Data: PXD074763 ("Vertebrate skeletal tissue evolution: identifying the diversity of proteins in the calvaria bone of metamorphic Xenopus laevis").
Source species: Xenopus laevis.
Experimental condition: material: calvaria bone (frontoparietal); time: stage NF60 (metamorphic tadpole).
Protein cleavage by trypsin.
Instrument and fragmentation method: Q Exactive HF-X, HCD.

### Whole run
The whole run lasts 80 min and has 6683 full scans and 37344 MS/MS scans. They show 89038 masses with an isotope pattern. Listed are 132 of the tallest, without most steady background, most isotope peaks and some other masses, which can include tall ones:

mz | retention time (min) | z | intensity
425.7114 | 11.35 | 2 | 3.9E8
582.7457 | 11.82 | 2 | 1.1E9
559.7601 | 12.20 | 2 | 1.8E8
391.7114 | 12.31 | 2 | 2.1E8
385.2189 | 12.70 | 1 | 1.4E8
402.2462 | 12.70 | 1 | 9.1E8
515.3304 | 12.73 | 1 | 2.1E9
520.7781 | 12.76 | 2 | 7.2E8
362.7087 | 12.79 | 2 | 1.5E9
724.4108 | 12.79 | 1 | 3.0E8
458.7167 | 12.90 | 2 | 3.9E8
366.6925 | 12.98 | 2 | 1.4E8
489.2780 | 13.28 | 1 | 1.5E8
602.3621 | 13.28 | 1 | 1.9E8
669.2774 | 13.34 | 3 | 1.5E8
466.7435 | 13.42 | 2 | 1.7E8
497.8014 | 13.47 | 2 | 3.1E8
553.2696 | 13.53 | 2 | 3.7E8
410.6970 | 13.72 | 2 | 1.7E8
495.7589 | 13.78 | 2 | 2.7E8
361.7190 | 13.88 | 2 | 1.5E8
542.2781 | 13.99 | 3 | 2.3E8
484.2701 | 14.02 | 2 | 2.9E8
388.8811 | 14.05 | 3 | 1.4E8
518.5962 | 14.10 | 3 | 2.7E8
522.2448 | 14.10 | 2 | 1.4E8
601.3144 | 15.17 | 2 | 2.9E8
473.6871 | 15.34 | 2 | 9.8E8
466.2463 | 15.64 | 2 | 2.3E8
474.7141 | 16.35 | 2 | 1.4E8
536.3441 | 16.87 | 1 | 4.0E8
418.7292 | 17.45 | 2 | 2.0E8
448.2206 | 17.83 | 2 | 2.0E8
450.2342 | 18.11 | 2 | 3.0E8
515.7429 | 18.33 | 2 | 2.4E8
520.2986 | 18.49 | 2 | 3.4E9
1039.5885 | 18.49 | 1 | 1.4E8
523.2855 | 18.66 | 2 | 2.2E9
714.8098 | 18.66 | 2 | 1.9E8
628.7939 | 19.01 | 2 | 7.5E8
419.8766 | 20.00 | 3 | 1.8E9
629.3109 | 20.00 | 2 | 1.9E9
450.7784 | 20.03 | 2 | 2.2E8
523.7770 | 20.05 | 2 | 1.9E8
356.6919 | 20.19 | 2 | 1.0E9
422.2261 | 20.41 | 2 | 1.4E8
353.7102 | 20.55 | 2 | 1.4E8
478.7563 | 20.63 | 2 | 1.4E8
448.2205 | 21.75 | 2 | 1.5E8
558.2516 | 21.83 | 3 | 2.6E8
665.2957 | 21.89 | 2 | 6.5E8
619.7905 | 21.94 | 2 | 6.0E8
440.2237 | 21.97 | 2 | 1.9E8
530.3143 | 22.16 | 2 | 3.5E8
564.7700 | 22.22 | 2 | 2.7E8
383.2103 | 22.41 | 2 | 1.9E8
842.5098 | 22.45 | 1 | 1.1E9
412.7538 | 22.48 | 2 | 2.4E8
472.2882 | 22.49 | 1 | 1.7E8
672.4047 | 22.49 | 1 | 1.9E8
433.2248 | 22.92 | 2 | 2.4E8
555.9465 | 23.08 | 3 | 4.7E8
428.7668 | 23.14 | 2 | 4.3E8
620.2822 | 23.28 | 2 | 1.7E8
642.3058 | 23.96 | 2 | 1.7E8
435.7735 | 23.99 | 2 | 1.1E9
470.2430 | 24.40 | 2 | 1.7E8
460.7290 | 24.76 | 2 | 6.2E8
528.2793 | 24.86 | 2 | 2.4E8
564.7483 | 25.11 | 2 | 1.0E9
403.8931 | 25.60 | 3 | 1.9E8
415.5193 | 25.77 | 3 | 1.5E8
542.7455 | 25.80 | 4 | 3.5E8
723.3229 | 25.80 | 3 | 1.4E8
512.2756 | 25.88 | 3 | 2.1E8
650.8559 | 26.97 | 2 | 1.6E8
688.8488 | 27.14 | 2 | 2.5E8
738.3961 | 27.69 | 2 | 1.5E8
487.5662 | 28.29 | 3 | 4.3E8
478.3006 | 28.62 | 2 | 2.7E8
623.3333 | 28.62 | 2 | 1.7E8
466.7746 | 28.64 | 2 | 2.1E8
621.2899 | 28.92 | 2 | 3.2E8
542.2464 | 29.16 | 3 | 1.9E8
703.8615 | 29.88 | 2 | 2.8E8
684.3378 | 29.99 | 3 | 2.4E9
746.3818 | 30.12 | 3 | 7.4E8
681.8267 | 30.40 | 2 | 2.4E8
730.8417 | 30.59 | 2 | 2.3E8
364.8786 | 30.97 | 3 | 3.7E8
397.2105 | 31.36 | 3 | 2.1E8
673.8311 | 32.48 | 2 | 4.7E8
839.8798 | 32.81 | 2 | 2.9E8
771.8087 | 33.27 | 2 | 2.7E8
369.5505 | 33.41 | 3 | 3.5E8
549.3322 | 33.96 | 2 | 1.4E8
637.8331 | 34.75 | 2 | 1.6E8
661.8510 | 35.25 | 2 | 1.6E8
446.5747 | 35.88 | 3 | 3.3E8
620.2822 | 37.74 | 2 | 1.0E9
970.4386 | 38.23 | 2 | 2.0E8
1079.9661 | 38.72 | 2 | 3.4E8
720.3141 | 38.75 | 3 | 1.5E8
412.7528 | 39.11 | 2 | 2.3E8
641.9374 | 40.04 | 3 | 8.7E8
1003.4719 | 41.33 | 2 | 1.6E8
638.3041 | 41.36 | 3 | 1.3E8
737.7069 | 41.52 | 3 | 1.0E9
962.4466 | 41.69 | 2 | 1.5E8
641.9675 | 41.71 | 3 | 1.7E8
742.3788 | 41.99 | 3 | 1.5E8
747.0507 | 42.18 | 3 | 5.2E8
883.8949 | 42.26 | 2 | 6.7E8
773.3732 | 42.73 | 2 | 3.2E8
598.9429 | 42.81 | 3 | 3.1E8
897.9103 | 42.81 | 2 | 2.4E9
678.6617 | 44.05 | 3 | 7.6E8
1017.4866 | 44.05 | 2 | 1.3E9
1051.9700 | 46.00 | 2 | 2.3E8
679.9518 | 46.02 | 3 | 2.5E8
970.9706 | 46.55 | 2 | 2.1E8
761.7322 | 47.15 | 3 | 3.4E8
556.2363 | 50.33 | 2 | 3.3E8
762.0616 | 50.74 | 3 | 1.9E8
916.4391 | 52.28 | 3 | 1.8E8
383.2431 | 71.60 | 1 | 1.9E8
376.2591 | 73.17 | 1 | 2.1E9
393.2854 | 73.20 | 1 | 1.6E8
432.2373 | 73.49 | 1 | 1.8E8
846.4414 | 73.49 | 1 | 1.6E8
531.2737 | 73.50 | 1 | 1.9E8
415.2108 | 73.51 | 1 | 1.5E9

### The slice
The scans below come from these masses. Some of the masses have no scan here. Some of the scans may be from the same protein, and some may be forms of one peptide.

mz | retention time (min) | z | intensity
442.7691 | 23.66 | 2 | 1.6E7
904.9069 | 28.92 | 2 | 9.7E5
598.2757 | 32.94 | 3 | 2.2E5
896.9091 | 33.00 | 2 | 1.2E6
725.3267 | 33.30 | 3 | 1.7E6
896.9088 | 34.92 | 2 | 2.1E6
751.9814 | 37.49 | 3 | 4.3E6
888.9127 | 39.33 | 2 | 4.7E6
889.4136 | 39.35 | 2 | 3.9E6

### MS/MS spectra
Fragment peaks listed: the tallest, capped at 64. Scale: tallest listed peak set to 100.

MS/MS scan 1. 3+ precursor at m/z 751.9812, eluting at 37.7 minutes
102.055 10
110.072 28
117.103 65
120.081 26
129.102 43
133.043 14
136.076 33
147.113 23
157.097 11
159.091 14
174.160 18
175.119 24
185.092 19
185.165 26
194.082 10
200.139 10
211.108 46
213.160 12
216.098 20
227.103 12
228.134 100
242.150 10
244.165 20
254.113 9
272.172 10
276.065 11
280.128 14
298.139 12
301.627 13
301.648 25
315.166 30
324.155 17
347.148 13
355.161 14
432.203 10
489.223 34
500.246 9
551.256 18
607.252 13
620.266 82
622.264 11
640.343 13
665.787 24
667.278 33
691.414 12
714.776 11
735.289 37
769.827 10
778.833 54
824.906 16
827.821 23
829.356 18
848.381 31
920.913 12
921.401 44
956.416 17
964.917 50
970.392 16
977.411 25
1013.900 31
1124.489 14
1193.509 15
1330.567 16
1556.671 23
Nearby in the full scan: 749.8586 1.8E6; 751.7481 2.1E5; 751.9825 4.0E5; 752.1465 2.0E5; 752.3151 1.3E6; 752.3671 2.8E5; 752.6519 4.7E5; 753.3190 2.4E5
Assignment: VQSPSTPEHS[Phospho]FEIDMGPC[Carbamidomethyl]R
Assignment confidence: 99%
Alternative assignments: none in contention
Protein: a variant or close relative of Insulin-like growth factor-binding protein 5 (igfbp5, Q90WV8)
Fragment matches:
102.055 10 imm(E)
110.072 28 imm(H)
117.103 65 ?
120.081 26 imm(F)
129.102 43 ?
133.043 14 imm(C(cam))
136.076 33 ?
147.113 23 ?
157.097 11 internal SP-CO
159.091 14 ?
174.160 18 ?
175.119 24 y(1)
185.092 19 internal SP
185.165 26 ?
194.082 10 ?
200.139 10 a(2)
211.108 46 b(2)-NH3
213.160 12 ?
216.098 20 internal QS
227.103 12 internal PE
228.134 100 b(2)
242.150 10 ?
244.165 20 ?
254.113 9 ?
272.172 10 ?
276.065 11 ?
280.128 14 ?
298.139 12 b(3)-NH3
301.627 13 ?
301.648 25 ?
315.166 30 b(3)
324.155 17 ?
347.148 13 ?
355.161 14 ?
432.203 10 y(3)
489.223 34 y(4)
500.246 9 ?
551.256 18 ?
607.252 13 ?
620.266 82 y(5)
622.264 11 ?
640.343 13 ?
665.787 24 y(11)-H3PO4++
667.278 33 ?
691.414 12 ?
714.776 11 y(11)++
735.289 37 y(6)
769.827 10 ?
778.833 54 y(13)-H3PO4++
824.906 16 ?
827.821 23 y(13)++
829.356 18 y(14)-H3PO4++
848.381 31 y(7)
920.913 12 ?
921.401 44 y(16)-H3PO4++
956.416 17 ?
964.917 50 y(17)-H3PO4++
970.392 16 y(16)++
977.411 25 y(8)
1013.900 31 y(17)++
1124.489 14 y(9)
1193.509 15 y(10)-H3PO4
1330.567 16 y(11)-H3PO4
1556.671 23 y(13)-H3PO4

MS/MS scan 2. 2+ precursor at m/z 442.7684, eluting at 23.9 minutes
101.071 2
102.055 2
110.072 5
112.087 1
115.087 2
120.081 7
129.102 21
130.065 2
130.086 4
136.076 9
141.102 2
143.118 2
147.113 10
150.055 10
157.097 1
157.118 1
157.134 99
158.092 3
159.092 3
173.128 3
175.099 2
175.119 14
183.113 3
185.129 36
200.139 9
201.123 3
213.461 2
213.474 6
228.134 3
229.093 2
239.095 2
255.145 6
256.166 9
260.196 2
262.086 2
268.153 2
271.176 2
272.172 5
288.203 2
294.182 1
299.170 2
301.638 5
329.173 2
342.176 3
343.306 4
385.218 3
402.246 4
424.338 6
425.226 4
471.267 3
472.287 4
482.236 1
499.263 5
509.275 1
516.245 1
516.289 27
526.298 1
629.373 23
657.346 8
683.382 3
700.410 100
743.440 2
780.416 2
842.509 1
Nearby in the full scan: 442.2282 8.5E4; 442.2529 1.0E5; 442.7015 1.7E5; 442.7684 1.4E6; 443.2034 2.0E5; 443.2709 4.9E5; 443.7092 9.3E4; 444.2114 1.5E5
Assignment: AIAINNLR
Assignment confidence: 95%
Alternative assignments: none in contention
Protein: a variant or close relative of Insulin-like growth factor-binding protein 5 (igfbp5, Q90WV8)
Fragment matches:
101.071 2 ?
102.055 2 ?
110.072 5 ?
112.087 1 imm(R-NH3)
115.087 2 ?
120.081 7 ?
129.102 21 ?
130.065 2 ?
130.086 4 ?
136.076 9 ?
141.102 2 ?
143.118 2 ?
147.113 10 ?
150.055 10 ?
157.097 1 ?
157.118 1 ?
157.134 99 a(2)
158.092 3 y(1)-NH3
159.092 3 ?
173.128 3 ?
175.099 2 ?
175.119 14 y(1)
183.113 3 ?
185.129 36 b(2)
200.139 9 internal IN-CO
201.123 3 ?
213.461 2 ?
213.474 6 ?
228.134 3 internal IN
229.093 2 internal NN
239.095 2 ?
255.145 6 ?
256.166 9 b(3)
260.196 2 ?
262.086 2 ?
268.153 2 ?
271.176 2 y(2)-NH3
272.172 5 ?
288.203 2 y(2)
294.182 1 ?
299.170 2 internal AIN
301.638 5 ?
329.173 2 ?
342.176 3 internal INN
343.306 4 ?
385.218 3 y(3)-NH3
402.246 4 y(3)
424.338 6 ?
425.226 4 ?
471.267 3 ?
472.287 4 ?
482.236 1 ?
499.263 5 y(4)-NH3
509.275 1 ?
516.245 1 ?
516.289 27 y(4)
526.298 1 ?
629.373 23 y(5)
657.346 8 ?
683.382 3 y(6)-NH3
700.410 100 y(6)
743.440 2 ?
780.416 2 ?
842.509 1 ?

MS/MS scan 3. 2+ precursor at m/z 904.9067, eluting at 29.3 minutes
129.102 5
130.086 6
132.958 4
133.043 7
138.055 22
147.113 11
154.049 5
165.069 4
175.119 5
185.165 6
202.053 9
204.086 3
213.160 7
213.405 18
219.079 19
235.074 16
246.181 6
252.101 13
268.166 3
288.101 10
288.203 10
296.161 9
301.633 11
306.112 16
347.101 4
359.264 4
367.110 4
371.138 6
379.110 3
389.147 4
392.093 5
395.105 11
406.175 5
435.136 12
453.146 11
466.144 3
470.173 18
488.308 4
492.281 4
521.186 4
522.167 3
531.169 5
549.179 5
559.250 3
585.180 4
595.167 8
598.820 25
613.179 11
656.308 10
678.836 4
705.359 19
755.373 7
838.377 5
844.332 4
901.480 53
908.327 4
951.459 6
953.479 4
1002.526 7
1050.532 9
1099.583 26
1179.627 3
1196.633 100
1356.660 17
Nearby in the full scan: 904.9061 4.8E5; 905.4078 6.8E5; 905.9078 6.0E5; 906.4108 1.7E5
Assignment: AM[Oxidation]SM[Oxidation]C[Carbamidomethyl]PPTPVGC[Carbamidomethyl]ELVK
Assignment confidence: 99%
Alternative assignments: none in contention
Protein: Insulin-like growth factor-binding protein 5 (igfbp5, Q90WV8)
Fragment matches:
129.102 5 y(1)-H2O
130.086 6 y(1)-NH3
132.958 4 ?
133.043 7 imm(C(cam))
138.055 22 ?
147.113 11 y(1)
154.049 5 ?
165.069 4 ?
175.119 5 ?
185.165 6 internal LV-CO
202.053 9 ?
204.086 3 ?
213.160 7 internal LV
213.405 18 ?
219.079 19 b(2)
235.074 16 internal M[Oxidation]S
246.181 6 y(2)
252.101 13 ?
268.166 3 ?
288.101 10 b(3)-H2O
288.203 10 ?
296.161 9 internal PPT
301.633 11 ?
306.112 16 b(3)
347.101 4 internal GC[Carbamidomethyl]E
359.264 4 y(3)
367.110 4 ?
371.138 6 ?
379.110 3 ?
389.147 4 b(4)-CH4SO
392.093 5 ?
395.105 11 internal SM[Oxidation]C[Carbamidomethyl]
406.175 5 ?
435.136 12 b(4)-H2O
453.146 11 b(4)
466.144 3 ?
470.173 18 ?
488.308 4 y(4)
492.281 4 internal PPTPV
521.186 4 ?
522.167 3 ?
531.169 5 ?
549.179 5 b(5)-CH4SO
559.250 3 ?
585.180 4 a(5)
595.167 8 b(5)-H2O
598.820 25 y(11)++
613.179 11 b(5)
656.308 10 internal PVGC[Carbamidomethyl]EL
678.836 4 y(12)++
705.359 19 y(6)
755.373 7 ?
838.377 5 ?
844.332 4 b(8)-CH4SO
901.480 53 y(8)
908.327 4 b(8)
951.459 6 ?
953.479 4 ?
1002.526 7 y(9)
1050.532 9 ?
1099.583 26 y(10)
1179.627 3 ?
1196.633 100 y(11)
1356.660 17 y(12)

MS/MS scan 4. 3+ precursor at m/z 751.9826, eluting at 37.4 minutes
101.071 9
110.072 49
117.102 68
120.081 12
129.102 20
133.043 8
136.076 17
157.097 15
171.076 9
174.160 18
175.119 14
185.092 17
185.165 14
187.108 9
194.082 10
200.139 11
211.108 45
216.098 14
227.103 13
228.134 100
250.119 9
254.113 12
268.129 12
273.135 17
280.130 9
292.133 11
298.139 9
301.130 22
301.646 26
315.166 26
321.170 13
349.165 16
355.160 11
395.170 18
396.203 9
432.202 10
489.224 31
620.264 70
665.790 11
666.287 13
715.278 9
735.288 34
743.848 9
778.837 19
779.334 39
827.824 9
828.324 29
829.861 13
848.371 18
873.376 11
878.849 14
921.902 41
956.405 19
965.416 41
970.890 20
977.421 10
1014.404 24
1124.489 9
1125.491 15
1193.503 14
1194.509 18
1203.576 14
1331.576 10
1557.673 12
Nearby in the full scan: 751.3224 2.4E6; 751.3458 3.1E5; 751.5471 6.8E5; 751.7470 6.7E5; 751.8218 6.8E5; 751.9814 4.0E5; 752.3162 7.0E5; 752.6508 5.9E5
The same precursor as scan 1 and at about the same time. Shared peaks include that scan's y(3), y(4), y(5), y(6), y(7), y(8), y(9) and y(13)++.
Assignment: VQSPSTPEHS[Phospho]FEIDMGPC[Carbamidomethyl]R
Assignment confidence: 99%
Alternative assignments: none in contention
Protein: a variant or close relative of Insulin-like growth factor-binding protein 5 (igfbp5, Q90WV8)
Fragment matches:
101.071 9 imm(Q)
110.072 49 imm(H)
117.102 68 ?
120.081 12 imm(F)
129.102 20 ?
133.043 8 imm(C(cam))
136.076 17 ?
157.097 15 ?
171.076 9 ?
174.160 18 ?
175.119 14 y(1)
185.092 17 ?
185.165 14 ?
187.108 9 ?
194.082 10 ?
200.139 11 a(2)
211.108 45 b(2)-NH3
216.098 14 ?
227.103 13 ?
228.134 100 b(2)
250.119 9 ?
254.113 12 ?
268.129 12 ?
273.135 17 ?
280.130 9 ?
292.133 11 ?
298.139 9 b(3)-NH3
301.130 22 ?
301.646 26 ?
315.166 26 b(3)
321.170 13 ?
349.165 16 ?
355.160 11 ?
395.170 18 ?
396.203 9 ?
432.202 10 y(3)
489.224 31 y(4)
620.264 70 y(5)
665.790 11 y(11)-H3PO4++
666.287 13 y(11)-H3PO4++ 13C
715.278 9 ?
735.288 34 y(6)
743.848 9 ?
778.837 19 y(13)-H3PO4++
779.334 39 ?
827.824 9 y(13)++
828.324 29 ?
829.861 13 ?
848.371 18 y(7)
873.376 11 ?
878.849 14 ?
921.902 41 ?
956.405 19 ?
965.416 41 ?
970.890 20 ?
977.421 10 y(8)
1014.404 24 ?
1124.489 9 y(9)
1125.491 15 ?
1193.503 14 y(10)-H3PO4
1194.509 18 y(10)-H3PO4 13C
1203.576 14 ?
1331.576 10 ?
1557.673 12 ?

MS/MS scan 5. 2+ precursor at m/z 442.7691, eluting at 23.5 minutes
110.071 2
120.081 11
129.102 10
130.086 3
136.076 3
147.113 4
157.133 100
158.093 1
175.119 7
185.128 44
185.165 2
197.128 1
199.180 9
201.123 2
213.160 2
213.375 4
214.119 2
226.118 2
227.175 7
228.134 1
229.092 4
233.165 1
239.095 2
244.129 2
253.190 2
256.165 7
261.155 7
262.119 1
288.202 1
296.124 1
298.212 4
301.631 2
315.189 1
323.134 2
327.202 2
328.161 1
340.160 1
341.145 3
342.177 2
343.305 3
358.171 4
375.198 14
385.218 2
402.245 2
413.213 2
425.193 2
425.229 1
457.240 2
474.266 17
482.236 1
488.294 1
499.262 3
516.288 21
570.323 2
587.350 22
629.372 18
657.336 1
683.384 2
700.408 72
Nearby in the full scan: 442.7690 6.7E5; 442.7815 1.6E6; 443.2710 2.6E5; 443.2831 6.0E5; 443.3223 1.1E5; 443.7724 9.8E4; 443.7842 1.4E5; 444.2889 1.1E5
Same precursor as scan 2 and at about the same time. Shared peaks include that scan's b(2), b(3), y(1), y(2), y(3), y(4), y(5) and y(6).
Assignment: AIAINNLR
Assignment confidence: 98%
Alternative assignments: none in contention
Protein: a variant or close relative of Insulin-like growth factor-binding protein 5 (igfbp5, Q90WV8)
Fragment matches:
110.071 2 ?
120.081 11 ?
129.102 10 ?
130.086 3 ?
136.076 3 ?
147.113 4 ?
157.133 100 a(2)
158.093 1 y(1)-NH3
175.119 7 y(1)
185.128 44 b(2)
185.165 2 ?
197.128 1 ?
199.180 9 ?
201.123 2 ?
213.160 2 ?
213.375 4 ?
214.119 2 ?
226.118 2 ?
227.175 7 ?
228.134 1 internal IN
229.092 4 internal NN
233.165 1 ?
239.095 2 ?
244.129 2 ?
253.190 2 ?
256.165 7 b(3)
261.155 7 ?
262.119 1 ?
288.202 1 y(2)
296.124 1 ?
298.212 4 internal IAI
301.631 2 ?
315.189 1 y(5)++
323.134 2 ?
327.202 2 ?
328.161 1 ?
340.160 1 ?
341.145 3 ?
342.177 2 internal INN
343.305 3 ?
358.171 4 ?
375.198 14 ?
385.218 2 y(3)-NH3
402.245 2 y(3)
413.213 2 internal AINN
425.193 2 ?
425.229 1 ?
457.240 2 ?
474.266 17 ?
482.236 1 ?
488.294 1 ?
499.262 3 y(4)-NH3
516.288 21 y(4)
570.323 2 ?
587.350 22 ?
629.372 18 y(5)
657.336 1 ?
683.384 2 y(6)-NH3
700.408 72 y(6)

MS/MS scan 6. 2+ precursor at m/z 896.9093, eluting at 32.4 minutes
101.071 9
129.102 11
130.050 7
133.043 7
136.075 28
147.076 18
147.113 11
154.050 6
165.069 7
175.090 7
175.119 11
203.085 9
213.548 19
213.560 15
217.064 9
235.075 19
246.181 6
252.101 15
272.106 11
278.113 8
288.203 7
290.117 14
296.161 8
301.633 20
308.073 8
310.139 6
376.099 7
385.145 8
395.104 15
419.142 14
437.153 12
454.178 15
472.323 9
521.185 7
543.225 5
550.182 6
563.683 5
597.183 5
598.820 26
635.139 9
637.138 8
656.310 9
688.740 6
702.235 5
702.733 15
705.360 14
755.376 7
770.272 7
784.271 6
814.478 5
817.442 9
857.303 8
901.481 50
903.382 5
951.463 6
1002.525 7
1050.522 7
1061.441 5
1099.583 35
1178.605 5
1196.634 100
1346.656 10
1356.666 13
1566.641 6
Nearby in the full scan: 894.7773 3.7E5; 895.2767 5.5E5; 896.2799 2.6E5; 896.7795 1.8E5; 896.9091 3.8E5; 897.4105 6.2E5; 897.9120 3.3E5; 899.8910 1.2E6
Against scan 3, this peptide measures about 15.99 Da lighter. Recurring here: that scan's y(2), y(6), y(8), y(9), y(10), y(11), y(11)++ and y(12). Moved by the same mass: scan 3's b(2) to 203.085, b(3) to 290.117, b(4) to 437.153, b(5) to 597.183.
Assignment: AMSM[Oxidation]C[Carbamidomethyl]PPTPVGC[Carbamidomethyl]ELVK
Assignment confidence: 99%
Alternative assignments: none in contention
Protein: Insulin-like growth factor-binding protein 5 (igfbp5, Q90WV8)
Fragment matches:
101.071 9 ?
129.102 11 y(1)-H2O
130.050 7 ?
133.043 7 imm(C(cam))
136.075 28 ?
147.076 18 ?
147.113 11 y(1)
154.050 6 ?
165.069 7 ?
175.090 7 a(2)
175.119 11 ?
203.085 9 b(2)
213.548 19 ?
213.560 15 ?
217.064 9 internal SM[Oxidation]-H2O
235.075 19 internal SM[Oxidation]
246.181 6 y(2)
252.101 15 ?
272.106 11 b(3)-H2O
278.113 8 ?
288.203 7 ?
290.117 14 b(3)
296.161 8 internal PPT
301.633 20 ?
308.073 8 internal M[Oxidation]C[Carbamidomethyl]
310.139 6 ?
376.099 7 ?
385.145 8 ?
395.104 15 internal SM[Oxidation]C[Carbamidomethyl]
419.142 14 b(4)-H2O
437.153 12 b(4)
454.178 15 ?
472.323 9 ?
521.185 7 ?
543.225 5 internal PVGC[Carbamidomethyl]E
550.182 6 ?
563.683 5 ?
597.183 5 b(5)
598.820 26 y(11)++
635.139 9 ?
637.138 8 ?
656.310 9 internal PVGC[Carbamidomethyl]EL
688.740 6 ?
702.235 5 ?
702.733 15 ?
705.360 14 y(6)
755.376 7 ?
770.272 7 ?
784.271 6 ?
814.478 5 ?
817.442 9 ?
857.303 8 ?
901.481 50 y(8)
903.382 5 ?
951.463 6 ?
1002.525 7 y(9)
1050.522 7 ?
1061.441 5 ?
1099.583 35 y(10)
1178.605 5 ?
1196.634 100 y(11)
1346.656 10 ?
1356.666 13 y(12)
1566.641 6 ?

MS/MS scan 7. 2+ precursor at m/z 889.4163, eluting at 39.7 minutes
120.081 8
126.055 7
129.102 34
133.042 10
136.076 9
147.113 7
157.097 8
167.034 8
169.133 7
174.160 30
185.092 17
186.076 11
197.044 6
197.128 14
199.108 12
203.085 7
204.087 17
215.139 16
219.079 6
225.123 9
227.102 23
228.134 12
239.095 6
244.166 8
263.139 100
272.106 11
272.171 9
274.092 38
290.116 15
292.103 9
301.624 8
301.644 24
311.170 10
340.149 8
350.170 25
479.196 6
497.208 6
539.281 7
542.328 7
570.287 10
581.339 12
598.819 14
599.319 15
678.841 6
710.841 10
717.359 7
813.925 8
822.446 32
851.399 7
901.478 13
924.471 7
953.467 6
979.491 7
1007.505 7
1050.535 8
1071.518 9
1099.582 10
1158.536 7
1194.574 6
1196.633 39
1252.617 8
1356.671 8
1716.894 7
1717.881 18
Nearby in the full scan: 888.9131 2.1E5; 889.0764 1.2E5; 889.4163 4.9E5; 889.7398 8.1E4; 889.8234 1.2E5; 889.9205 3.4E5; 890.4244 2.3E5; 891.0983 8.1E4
Assignment: AMSMC[Carbamidomethyl]PPTPVGC[Carbamidomethyl]ELVK isolated at M+1
Assignment confidence: 90%
Alternative assignments: none in contention
Protein: Insulin-like growth factor-binding protein 5 (igfbp5, Q90WV8)
Fragment matches:
120.081 8 ?
126.055 7 ?
129.102 34 y(1)-H2O
133.042 10 imm(C(cam))
136.076 9 ?
147.113 7 y(1)
157.097 8 ?
167.034 8 ?
169.133 7 ?
174.160 30 ?
185.092 17 ?
186.076 11 ?
197.044 6 ?
197.128 14 ?
199.108 12 ?
203.085 7 b(2)
204.087 17 ?
215.139 16 ?
219.079 6 ?
225.123 9 ?
227.102 23 ?
228.134 12 ?
239.095 6 ?
244.166 8 ?
263.139 100 ?
272.106 11 b(3)-H2O
272.171 9 ?
274.092 38 ?
290.116 15 b(3)
292.103 9 ?
301.624 8 ?
301.644 24 ?
311.170 10 ?
340.149 8 ?
350.170 25 ?
479.196 6 ?
497.208 6 ?
539.281 7 ?
542.328 7 ?
570.287 10 ?
581.339 12 ?
598.819 14 y(11)++
599.319 15 y(11)++ 13C
678.841 6 y(12)++
710.841 10 ?
717.359 7 ?
813.925 8 ?
822.446 32 ?
851.399 7 ?
901.478 13 y(8)
924.471 7 ?
953.467 6 ?
979.491 7 ?
1007.505 7 ?
1050.535 8 ?
1071.518 9 ?
1099.582 10 y(10)
1158.536 7 ?
1194.574 6 ?
1196.633 39 y(11)
1252.617 8 ?
1356.671 8 y(12)
1716.894 7 ?
1717.881 18 ?

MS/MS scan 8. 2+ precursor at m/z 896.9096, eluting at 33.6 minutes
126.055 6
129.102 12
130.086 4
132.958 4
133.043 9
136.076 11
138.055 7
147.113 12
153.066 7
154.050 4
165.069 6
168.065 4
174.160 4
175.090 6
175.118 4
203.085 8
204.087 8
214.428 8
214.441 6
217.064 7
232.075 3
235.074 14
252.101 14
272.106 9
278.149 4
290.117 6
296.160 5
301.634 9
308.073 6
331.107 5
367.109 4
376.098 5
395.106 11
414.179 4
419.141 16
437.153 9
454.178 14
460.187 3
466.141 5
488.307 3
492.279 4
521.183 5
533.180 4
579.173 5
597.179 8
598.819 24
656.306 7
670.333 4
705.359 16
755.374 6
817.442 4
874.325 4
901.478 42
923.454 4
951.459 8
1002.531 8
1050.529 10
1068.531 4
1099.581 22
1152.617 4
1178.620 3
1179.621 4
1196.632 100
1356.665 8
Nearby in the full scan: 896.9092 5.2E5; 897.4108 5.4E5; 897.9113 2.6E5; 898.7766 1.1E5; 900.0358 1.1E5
Same precursor as scan 6. Shared peaks include that scan's y(1), y(6), y(8), y(9), y(10), y(11), y(11)++ and y(12).
Assignment: AMSM[Oxidation]C[Carbamidomethyl]PPTPVGC[Carbamidomethyl]ELVK
Assignment confidence: 99%
Alternative assignments: none in contention
Protein: Insulin-like growth factor-binding protein 5 (igfbp5, Q90WV8)
Fragment matches:
126.055 6 ?
129.102 12 y(1)-H2O
130.086 4 y(1)-NH3
132.958 4 ?
133.043 9 imm(C(cam))
136.076 11 ?
138.055 7 ?
147.113 12 y(1)
153.066 7 ?
154.050 4 ?
165.069 6 ?
168.065 4 ?
174.160 4 ?
175.090 6 a(2)
175.118 4 ?
203.085 8 b(2)
204.087 8 ?
214.428 8 ?
214.441 6 ?
217.064 7 internal SM[Oxidation]-H2O
232.075 3 ?
235.074 14 internal SM[Oxidation]
252.101 14 ?
272.106 9 b(3)-H2O
278.149 4 internal PPT-H2O
290.117 6 b(3)
296.160 5 internal PPT
301.634 9 ?
308.073 6 internal M[Oxidation]C[Carbamidomethyl]
331.107 5 ?
367.109 4 ?
376.098 5 ?
395.106 11 internal SM[Oxidation]C[Carbamidomethyl]
414.179 4 internal PVGC[Carbamidomethyl]
419.141 16 b(4)-H2O
437.153 9 b(4)
454.178 14 ?
460.187 3 internal GC[Carbamidomethyl]EL
466.141 5 ?
488.307 3 y(4)
492.279 4 internal PPTPV
521.183 5 ?
533.180 4 b(5)-CH4SO
579.173 5 b(5)-H2O
597.179 8 b(5)
598.819 24 y(11)++
656.306 7 internal PVGC[Carbamidomethyl]EL
670.333 4 ?
705.359 16 y(6)
755.374 6 ?
817.442 4 ?
874.325 4 b(8)-H2O
901.478 42 y(8)
923.454 4 ?
951.459 8 ?
1002.531 8 y(9)
1050.529 10 ?
1068.531 4 ?
1099.581 22 y(10)
1152.617 4 ?
1178.620 3 y(11)-H2O
1179.621 4 y(11)-H2O 13C
1196.632 100 y(11)
1356.665 8 y(12)

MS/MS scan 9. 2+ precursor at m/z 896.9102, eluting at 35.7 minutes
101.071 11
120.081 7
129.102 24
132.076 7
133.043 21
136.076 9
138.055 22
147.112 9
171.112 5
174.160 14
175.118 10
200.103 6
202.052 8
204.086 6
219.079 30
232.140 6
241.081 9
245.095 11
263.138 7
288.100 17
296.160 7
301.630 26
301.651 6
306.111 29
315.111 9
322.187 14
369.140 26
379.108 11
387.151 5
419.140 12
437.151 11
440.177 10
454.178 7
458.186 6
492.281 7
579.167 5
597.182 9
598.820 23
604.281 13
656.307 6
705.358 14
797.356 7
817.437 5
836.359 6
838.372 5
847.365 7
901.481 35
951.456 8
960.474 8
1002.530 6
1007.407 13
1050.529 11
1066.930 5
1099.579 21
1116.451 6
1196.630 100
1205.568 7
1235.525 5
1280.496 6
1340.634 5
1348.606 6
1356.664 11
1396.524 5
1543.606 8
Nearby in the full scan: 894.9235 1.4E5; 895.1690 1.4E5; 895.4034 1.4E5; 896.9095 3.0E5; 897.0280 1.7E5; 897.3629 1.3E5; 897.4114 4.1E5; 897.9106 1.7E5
Same precursor as scan 8, but 2 min later. A modification may sit on another residue here, which would move the fragments between the two sites. The peaks in common include scan 8's y(1), y(6), y(8), y(9), y(10), y(11), y(11)++ and y(12).
Assignment: AM[Oxidation]SMC[Carbamidomethyl]PPTPVGC[Carbamidomethyl]ELVK
Assignment confidence: 99%
Alternative assignments: none in contention
Protein: Insulin-like growth factor-binding protein 5 (igfbp5, Q90WV8)
Fragment matches:
101.071 11 ?
120.081 7 ?
129.102 24 y(1)-H2O
132.076 7 ?
133.043 21 imm(C(cam))
136.076 9 ?
138.055 22 ?
147.112 9 y(1)
171.112 5 ?
174.160 14 ?
175.118 10 ?
200.103 6 ?
202.052 8 ?
204.086 6 ?
219.079 30 b(2)
232.140 6 ?
241.081 9 ?
245.095 11 ?
263.138 7 ?
288.100 17 b(3)-H2O
296.160 7 internal PPT
301.630 26 ?
301.651 6 ?
306.111 29 b(3)
315.111 9 ?
322.187 14 ?
369.140 26 ?
379.108 11 internal SMC[Carbamidomethyl]
387.151 5 ?
419.140 12 b(4)-H2O
437.151 11 b(4)
440.177 10 ?
454.178 7 ?
458.186 6 ?
492.281 7 internal PPTPV
579.167 5 b(5)-H2O
597.182 9 b(5)
598.820 23 y(11)++
604.281 13 ?
656.307 6 internal PVGC[Carbamidomethyl]EL
705.358 14 y(6)
797.356 7 ?
817.437 5 ?
836.359 6 ?
838.372 5 ?
847.365 7 ?
901.481 35 y(8)
951.456 8 ?
960.474 8 ?
1002.530 6 y(9)
1007.407 13 ?
1050.529 11 ?
1066.930 5 ?
1099.579 21 y(10)
1116.451 6 ?
1196.630 100 y(11)
1205.568 7 ?
1235.525 5 ?
1280.496 6 ?
1340.634 5 ?
1348.606 6 ?
1356.664 11 y(12)
1396.524 5 ?
1543.606 8 ?

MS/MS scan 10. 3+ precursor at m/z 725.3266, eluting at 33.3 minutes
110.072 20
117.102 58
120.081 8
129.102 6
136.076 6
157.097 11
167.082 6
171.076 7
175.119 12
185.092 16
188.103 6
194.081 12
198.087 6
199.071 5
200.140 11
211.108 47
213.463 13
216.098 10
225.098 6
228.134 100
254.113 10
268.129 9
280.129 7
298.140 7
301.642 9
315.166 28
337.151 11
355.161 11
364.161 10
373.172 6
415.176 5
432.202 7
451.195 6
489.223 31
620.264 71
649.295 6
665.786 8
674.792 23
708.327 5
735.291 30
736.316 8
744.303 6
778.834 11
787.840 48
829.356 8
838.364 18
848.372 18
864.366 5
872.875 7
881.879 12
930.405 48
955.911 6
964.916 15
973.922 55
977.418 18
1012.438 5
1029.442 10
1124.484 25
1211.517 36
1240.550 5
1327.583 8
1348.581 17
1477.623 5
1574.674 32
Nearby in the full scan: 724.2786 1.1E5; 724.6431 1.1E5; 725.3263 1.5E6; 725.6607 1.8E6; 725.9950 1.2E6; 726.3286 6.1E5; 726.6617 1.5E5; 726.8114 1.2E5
Relative to scan 1, the neutral mass is about 79.96 Da lighter. Recurring here: scan 1's y(1), y(3), y(4), y(5), y(6), y(7), y(8) and y(9). Moved by the same mass, divided by the ion's charge: that scan's y(11)++ to 674.792, y(13)++ to 787.840, y(16)++ to 930.405, y(17)++ to 973.922.
Assignment: VQSPSTPEHSFEIDMGPC[Carbamidomethyl]R
Assignment confidence: 99%
Alternative assignments: none in contention
Protein: a variant or close relative of Insulin-like growth factor-binding protein 5 (igfbp5, Q90WV8)
Fragment matches:
110.072 20 imm(H)
117.102 58 ?
120.081 8 imm(F)
129.102 6 ?
136.076 6 ?
157.097 11 internal SP-CO
167.082 6 internal SP-H2O
171.076 7 ?
175.119 12 y(1)
185.092 16 internal SP
188.103 6 internal QS-CO
194.081 12 ?
198.087 6 internal QS-H2O
199.071 5 ?
200.140 11 a(2)
211.108 47 b(2)-NH3
213.463 13 ?
216.098 10 internal QS
225.098 6 internal HS
228.134 100 b(2)
254.113 10 ?
268.129 9 ?
280.129 7 ?
298.140 7 b(3)-NH3
301.642 9 ?
315.166 28 b(3)
337.151 11 ?
355.161 11 ?
364.161 10 internal PEH
373.172 6 internal SPST
415.176 5 y(3)-NH3
432.202 7 y(3)
451.195 6 internal PEHS
489.223 31 y(4)
620.264 71 y(5)
649.295 6 internal PSTPEH
665.786 8 y(11)-H2O++
674.792 23 y(11)++
708.327 5 ?
735.291 30 y(6)
736.316 8 ?
744.303 6 ?
778.834 11 y(13)-H2O++
787.840 48 y(13)++
829.356 8 y(14)-H2O++
838.364 18 y(14)++
848.372 18 y(7)
864.366 5 ?
872.875 7 y(15)-H2O++
881.879 12 y(15)++
930.405 48 y(16)++
955.911 6 ?
964.916 15 y(17)-H2O++
973.922 55 y(17)++
977.418 18 y(8)
1012.438 5 ?
1029.442 10 y(18)-NH3++
1124.484 25 y(9)
1211.517 36 y(10)
1240.550 5 ?
1327.583 8 ?
1348.581 17 y(11)
1477.623 5 y(12)
1574.674 32 y(13)

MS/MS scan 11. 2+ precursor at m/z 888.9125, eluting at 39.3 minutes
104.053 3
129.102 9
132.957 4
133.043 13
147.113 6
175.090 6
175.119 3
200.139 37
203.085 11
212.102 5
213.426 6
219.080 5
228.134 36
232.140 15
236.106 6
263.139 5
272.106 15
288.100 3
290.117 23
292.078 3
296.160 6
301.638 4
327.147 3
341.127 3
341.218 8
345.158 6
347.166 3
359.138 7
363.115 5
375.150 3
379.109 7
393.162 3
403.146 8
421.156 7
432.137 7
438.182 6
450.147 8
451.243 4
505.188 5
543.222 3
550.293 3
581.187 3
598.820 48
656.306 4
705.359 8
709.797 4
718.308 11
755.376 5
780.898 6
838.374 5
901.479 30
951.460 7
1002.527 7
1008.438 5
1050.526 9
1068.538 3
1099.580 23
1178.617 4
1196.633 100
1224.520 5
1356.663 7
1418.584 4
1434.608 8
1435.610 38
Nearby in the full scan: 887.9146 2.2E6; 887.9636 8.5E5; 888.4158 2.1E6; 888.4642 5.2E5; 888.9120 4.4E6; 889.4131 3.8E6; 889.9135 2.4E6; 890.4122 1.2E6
Against scan 6, the neutral mass is about 15.99 Da lighter. Recurring here: scan 6's y(1), y(6), y(8), y(9), y(10), y(11), y(11)++ and y(12). Shifted by that mass: scan 6's b(4) to 421.156, b(5) to 581.187.
Assignment: AMSMC[Carbamidomethyl]PPTPVGC[Carbamidomethyl]ELVK
Assignment confidence: 99%
Alternative assignments: none in contention
Protein: Insulin-like growth factor-binding protein 5 (igfbp5, Q90WV8)
Fragment matches:
104.053 3 imm(M)
129.102 9 y(1)-H2O
132.957 4 ?
133.043 13 imm(C(cam))
147.113 6 y(1)
175.090 6 a(2)
175.119 3 ?
200.139 37 ?
203.085 11 b(2)
212.102 5 ?
213.426 6 ?
219.080 5 internal MS
228.134 36 ?
232.140 15 ?
236.106 6 ?
263.139 5 ?
272.106 15 b(3)-H2O
288.100 3 ?
290.117 23 b(3)
292.078 3 internal MC[Carbamidomethyl]
296.160 6 internal PPT
301.638 4 ?
327.147 3 ?
341.127 3 ?
341.218 8 ?
345.158 6 ?
347.166 3 ?
359.138 7 ?
363.115 5 ?
375.150 3 ?
379.109 7 internal SMC[Carbamidomethyl]
393.162 3 a(4)
403.146 8 b(4)-H2O
421.156 7 b(4)
432.137 7 ?
438.182 6 ?
450.147 8 ?
451.243 4 y(8)++
505.188 5 ?
543.222 3 internal PVGC[Carbamidomethyl]E
550.293 3 y(10)++
581.187 3 b(5)
598.820 48 y(11)++
656.306 4 internal PVGC[Carbamidomethyl]EL
705.359 8 y(6)
709.797 4 ?
718.308 11 ?
755.376 5 ?
780.898 6 ?
838.374 5 ?
901.479 30 y(8)
951.460 7 ?
1002.527 7 y(9)
1008.438 5 ?
1050.526 9 ?
1068.538 3 ?
1099.580 23 y(10)
1178.617 4 y(11)-H2O
1196.633 100 y(11)
1224.520 5 ?
1356.663 7 y(12)
1418.584 4 ?
1434.608 8 ?
1435.610 38 ?

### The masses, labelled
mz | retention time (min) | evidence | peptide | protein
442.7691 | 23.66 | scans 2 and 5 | AIAINNLR | a variant or close relative of igfbp5
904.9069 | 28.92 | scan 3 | AM[Oxidation]SM[Oxidation]C[Carbamidomethyl]PPTPVGC[Carbamidomethyl]ELVK | igfbp5
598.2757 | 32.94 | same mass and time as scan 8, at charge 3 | AMSM[Oxidation]C[Carbamidomethyl]PPTPVGC[Carbamidomethyl]ELVK | igfbp5
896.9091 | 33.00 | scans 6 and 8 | AMSM[Oxidation]C[Carbamidomethyl]PPTPVGC[Carbamidomethyl]ELVK | igfbp5
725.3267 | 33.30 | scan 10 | VQSPSTPEHSFEIDMGPC[Carbamidomethyl]R | a variant or close relative of igfbp5
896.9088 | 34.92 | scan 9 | AM[Oxidation]SMC[Carbamidomethyl]PPTPVGC[Carbamidomethyl]ELVK | igfbp5
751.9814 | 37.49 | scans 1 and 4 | VQSPSTPEHS[Phospho]FEIDMGPC[Carbamidomethyl]R | a variant or close relative of igfbp5
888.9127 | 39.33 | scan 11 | AMSMC[Carbamidomethyl]PPTPVGC[Carbamidomethyl]ELVK | igfbp5
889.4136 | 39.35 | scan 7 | AMSMC[Carbamidomethyl]PPTPVGC[Carbamidomethyl]ELVK isolated at M+1 | igfbp5

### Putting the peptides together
- Scans 1, 2, 3, 4, 5, 6, 7, 8, 9, 10 and 11: 3 peptides of Insulin-like growth factor-binding protein 5 (igfbp5, Q90WV8) or of its close relatives.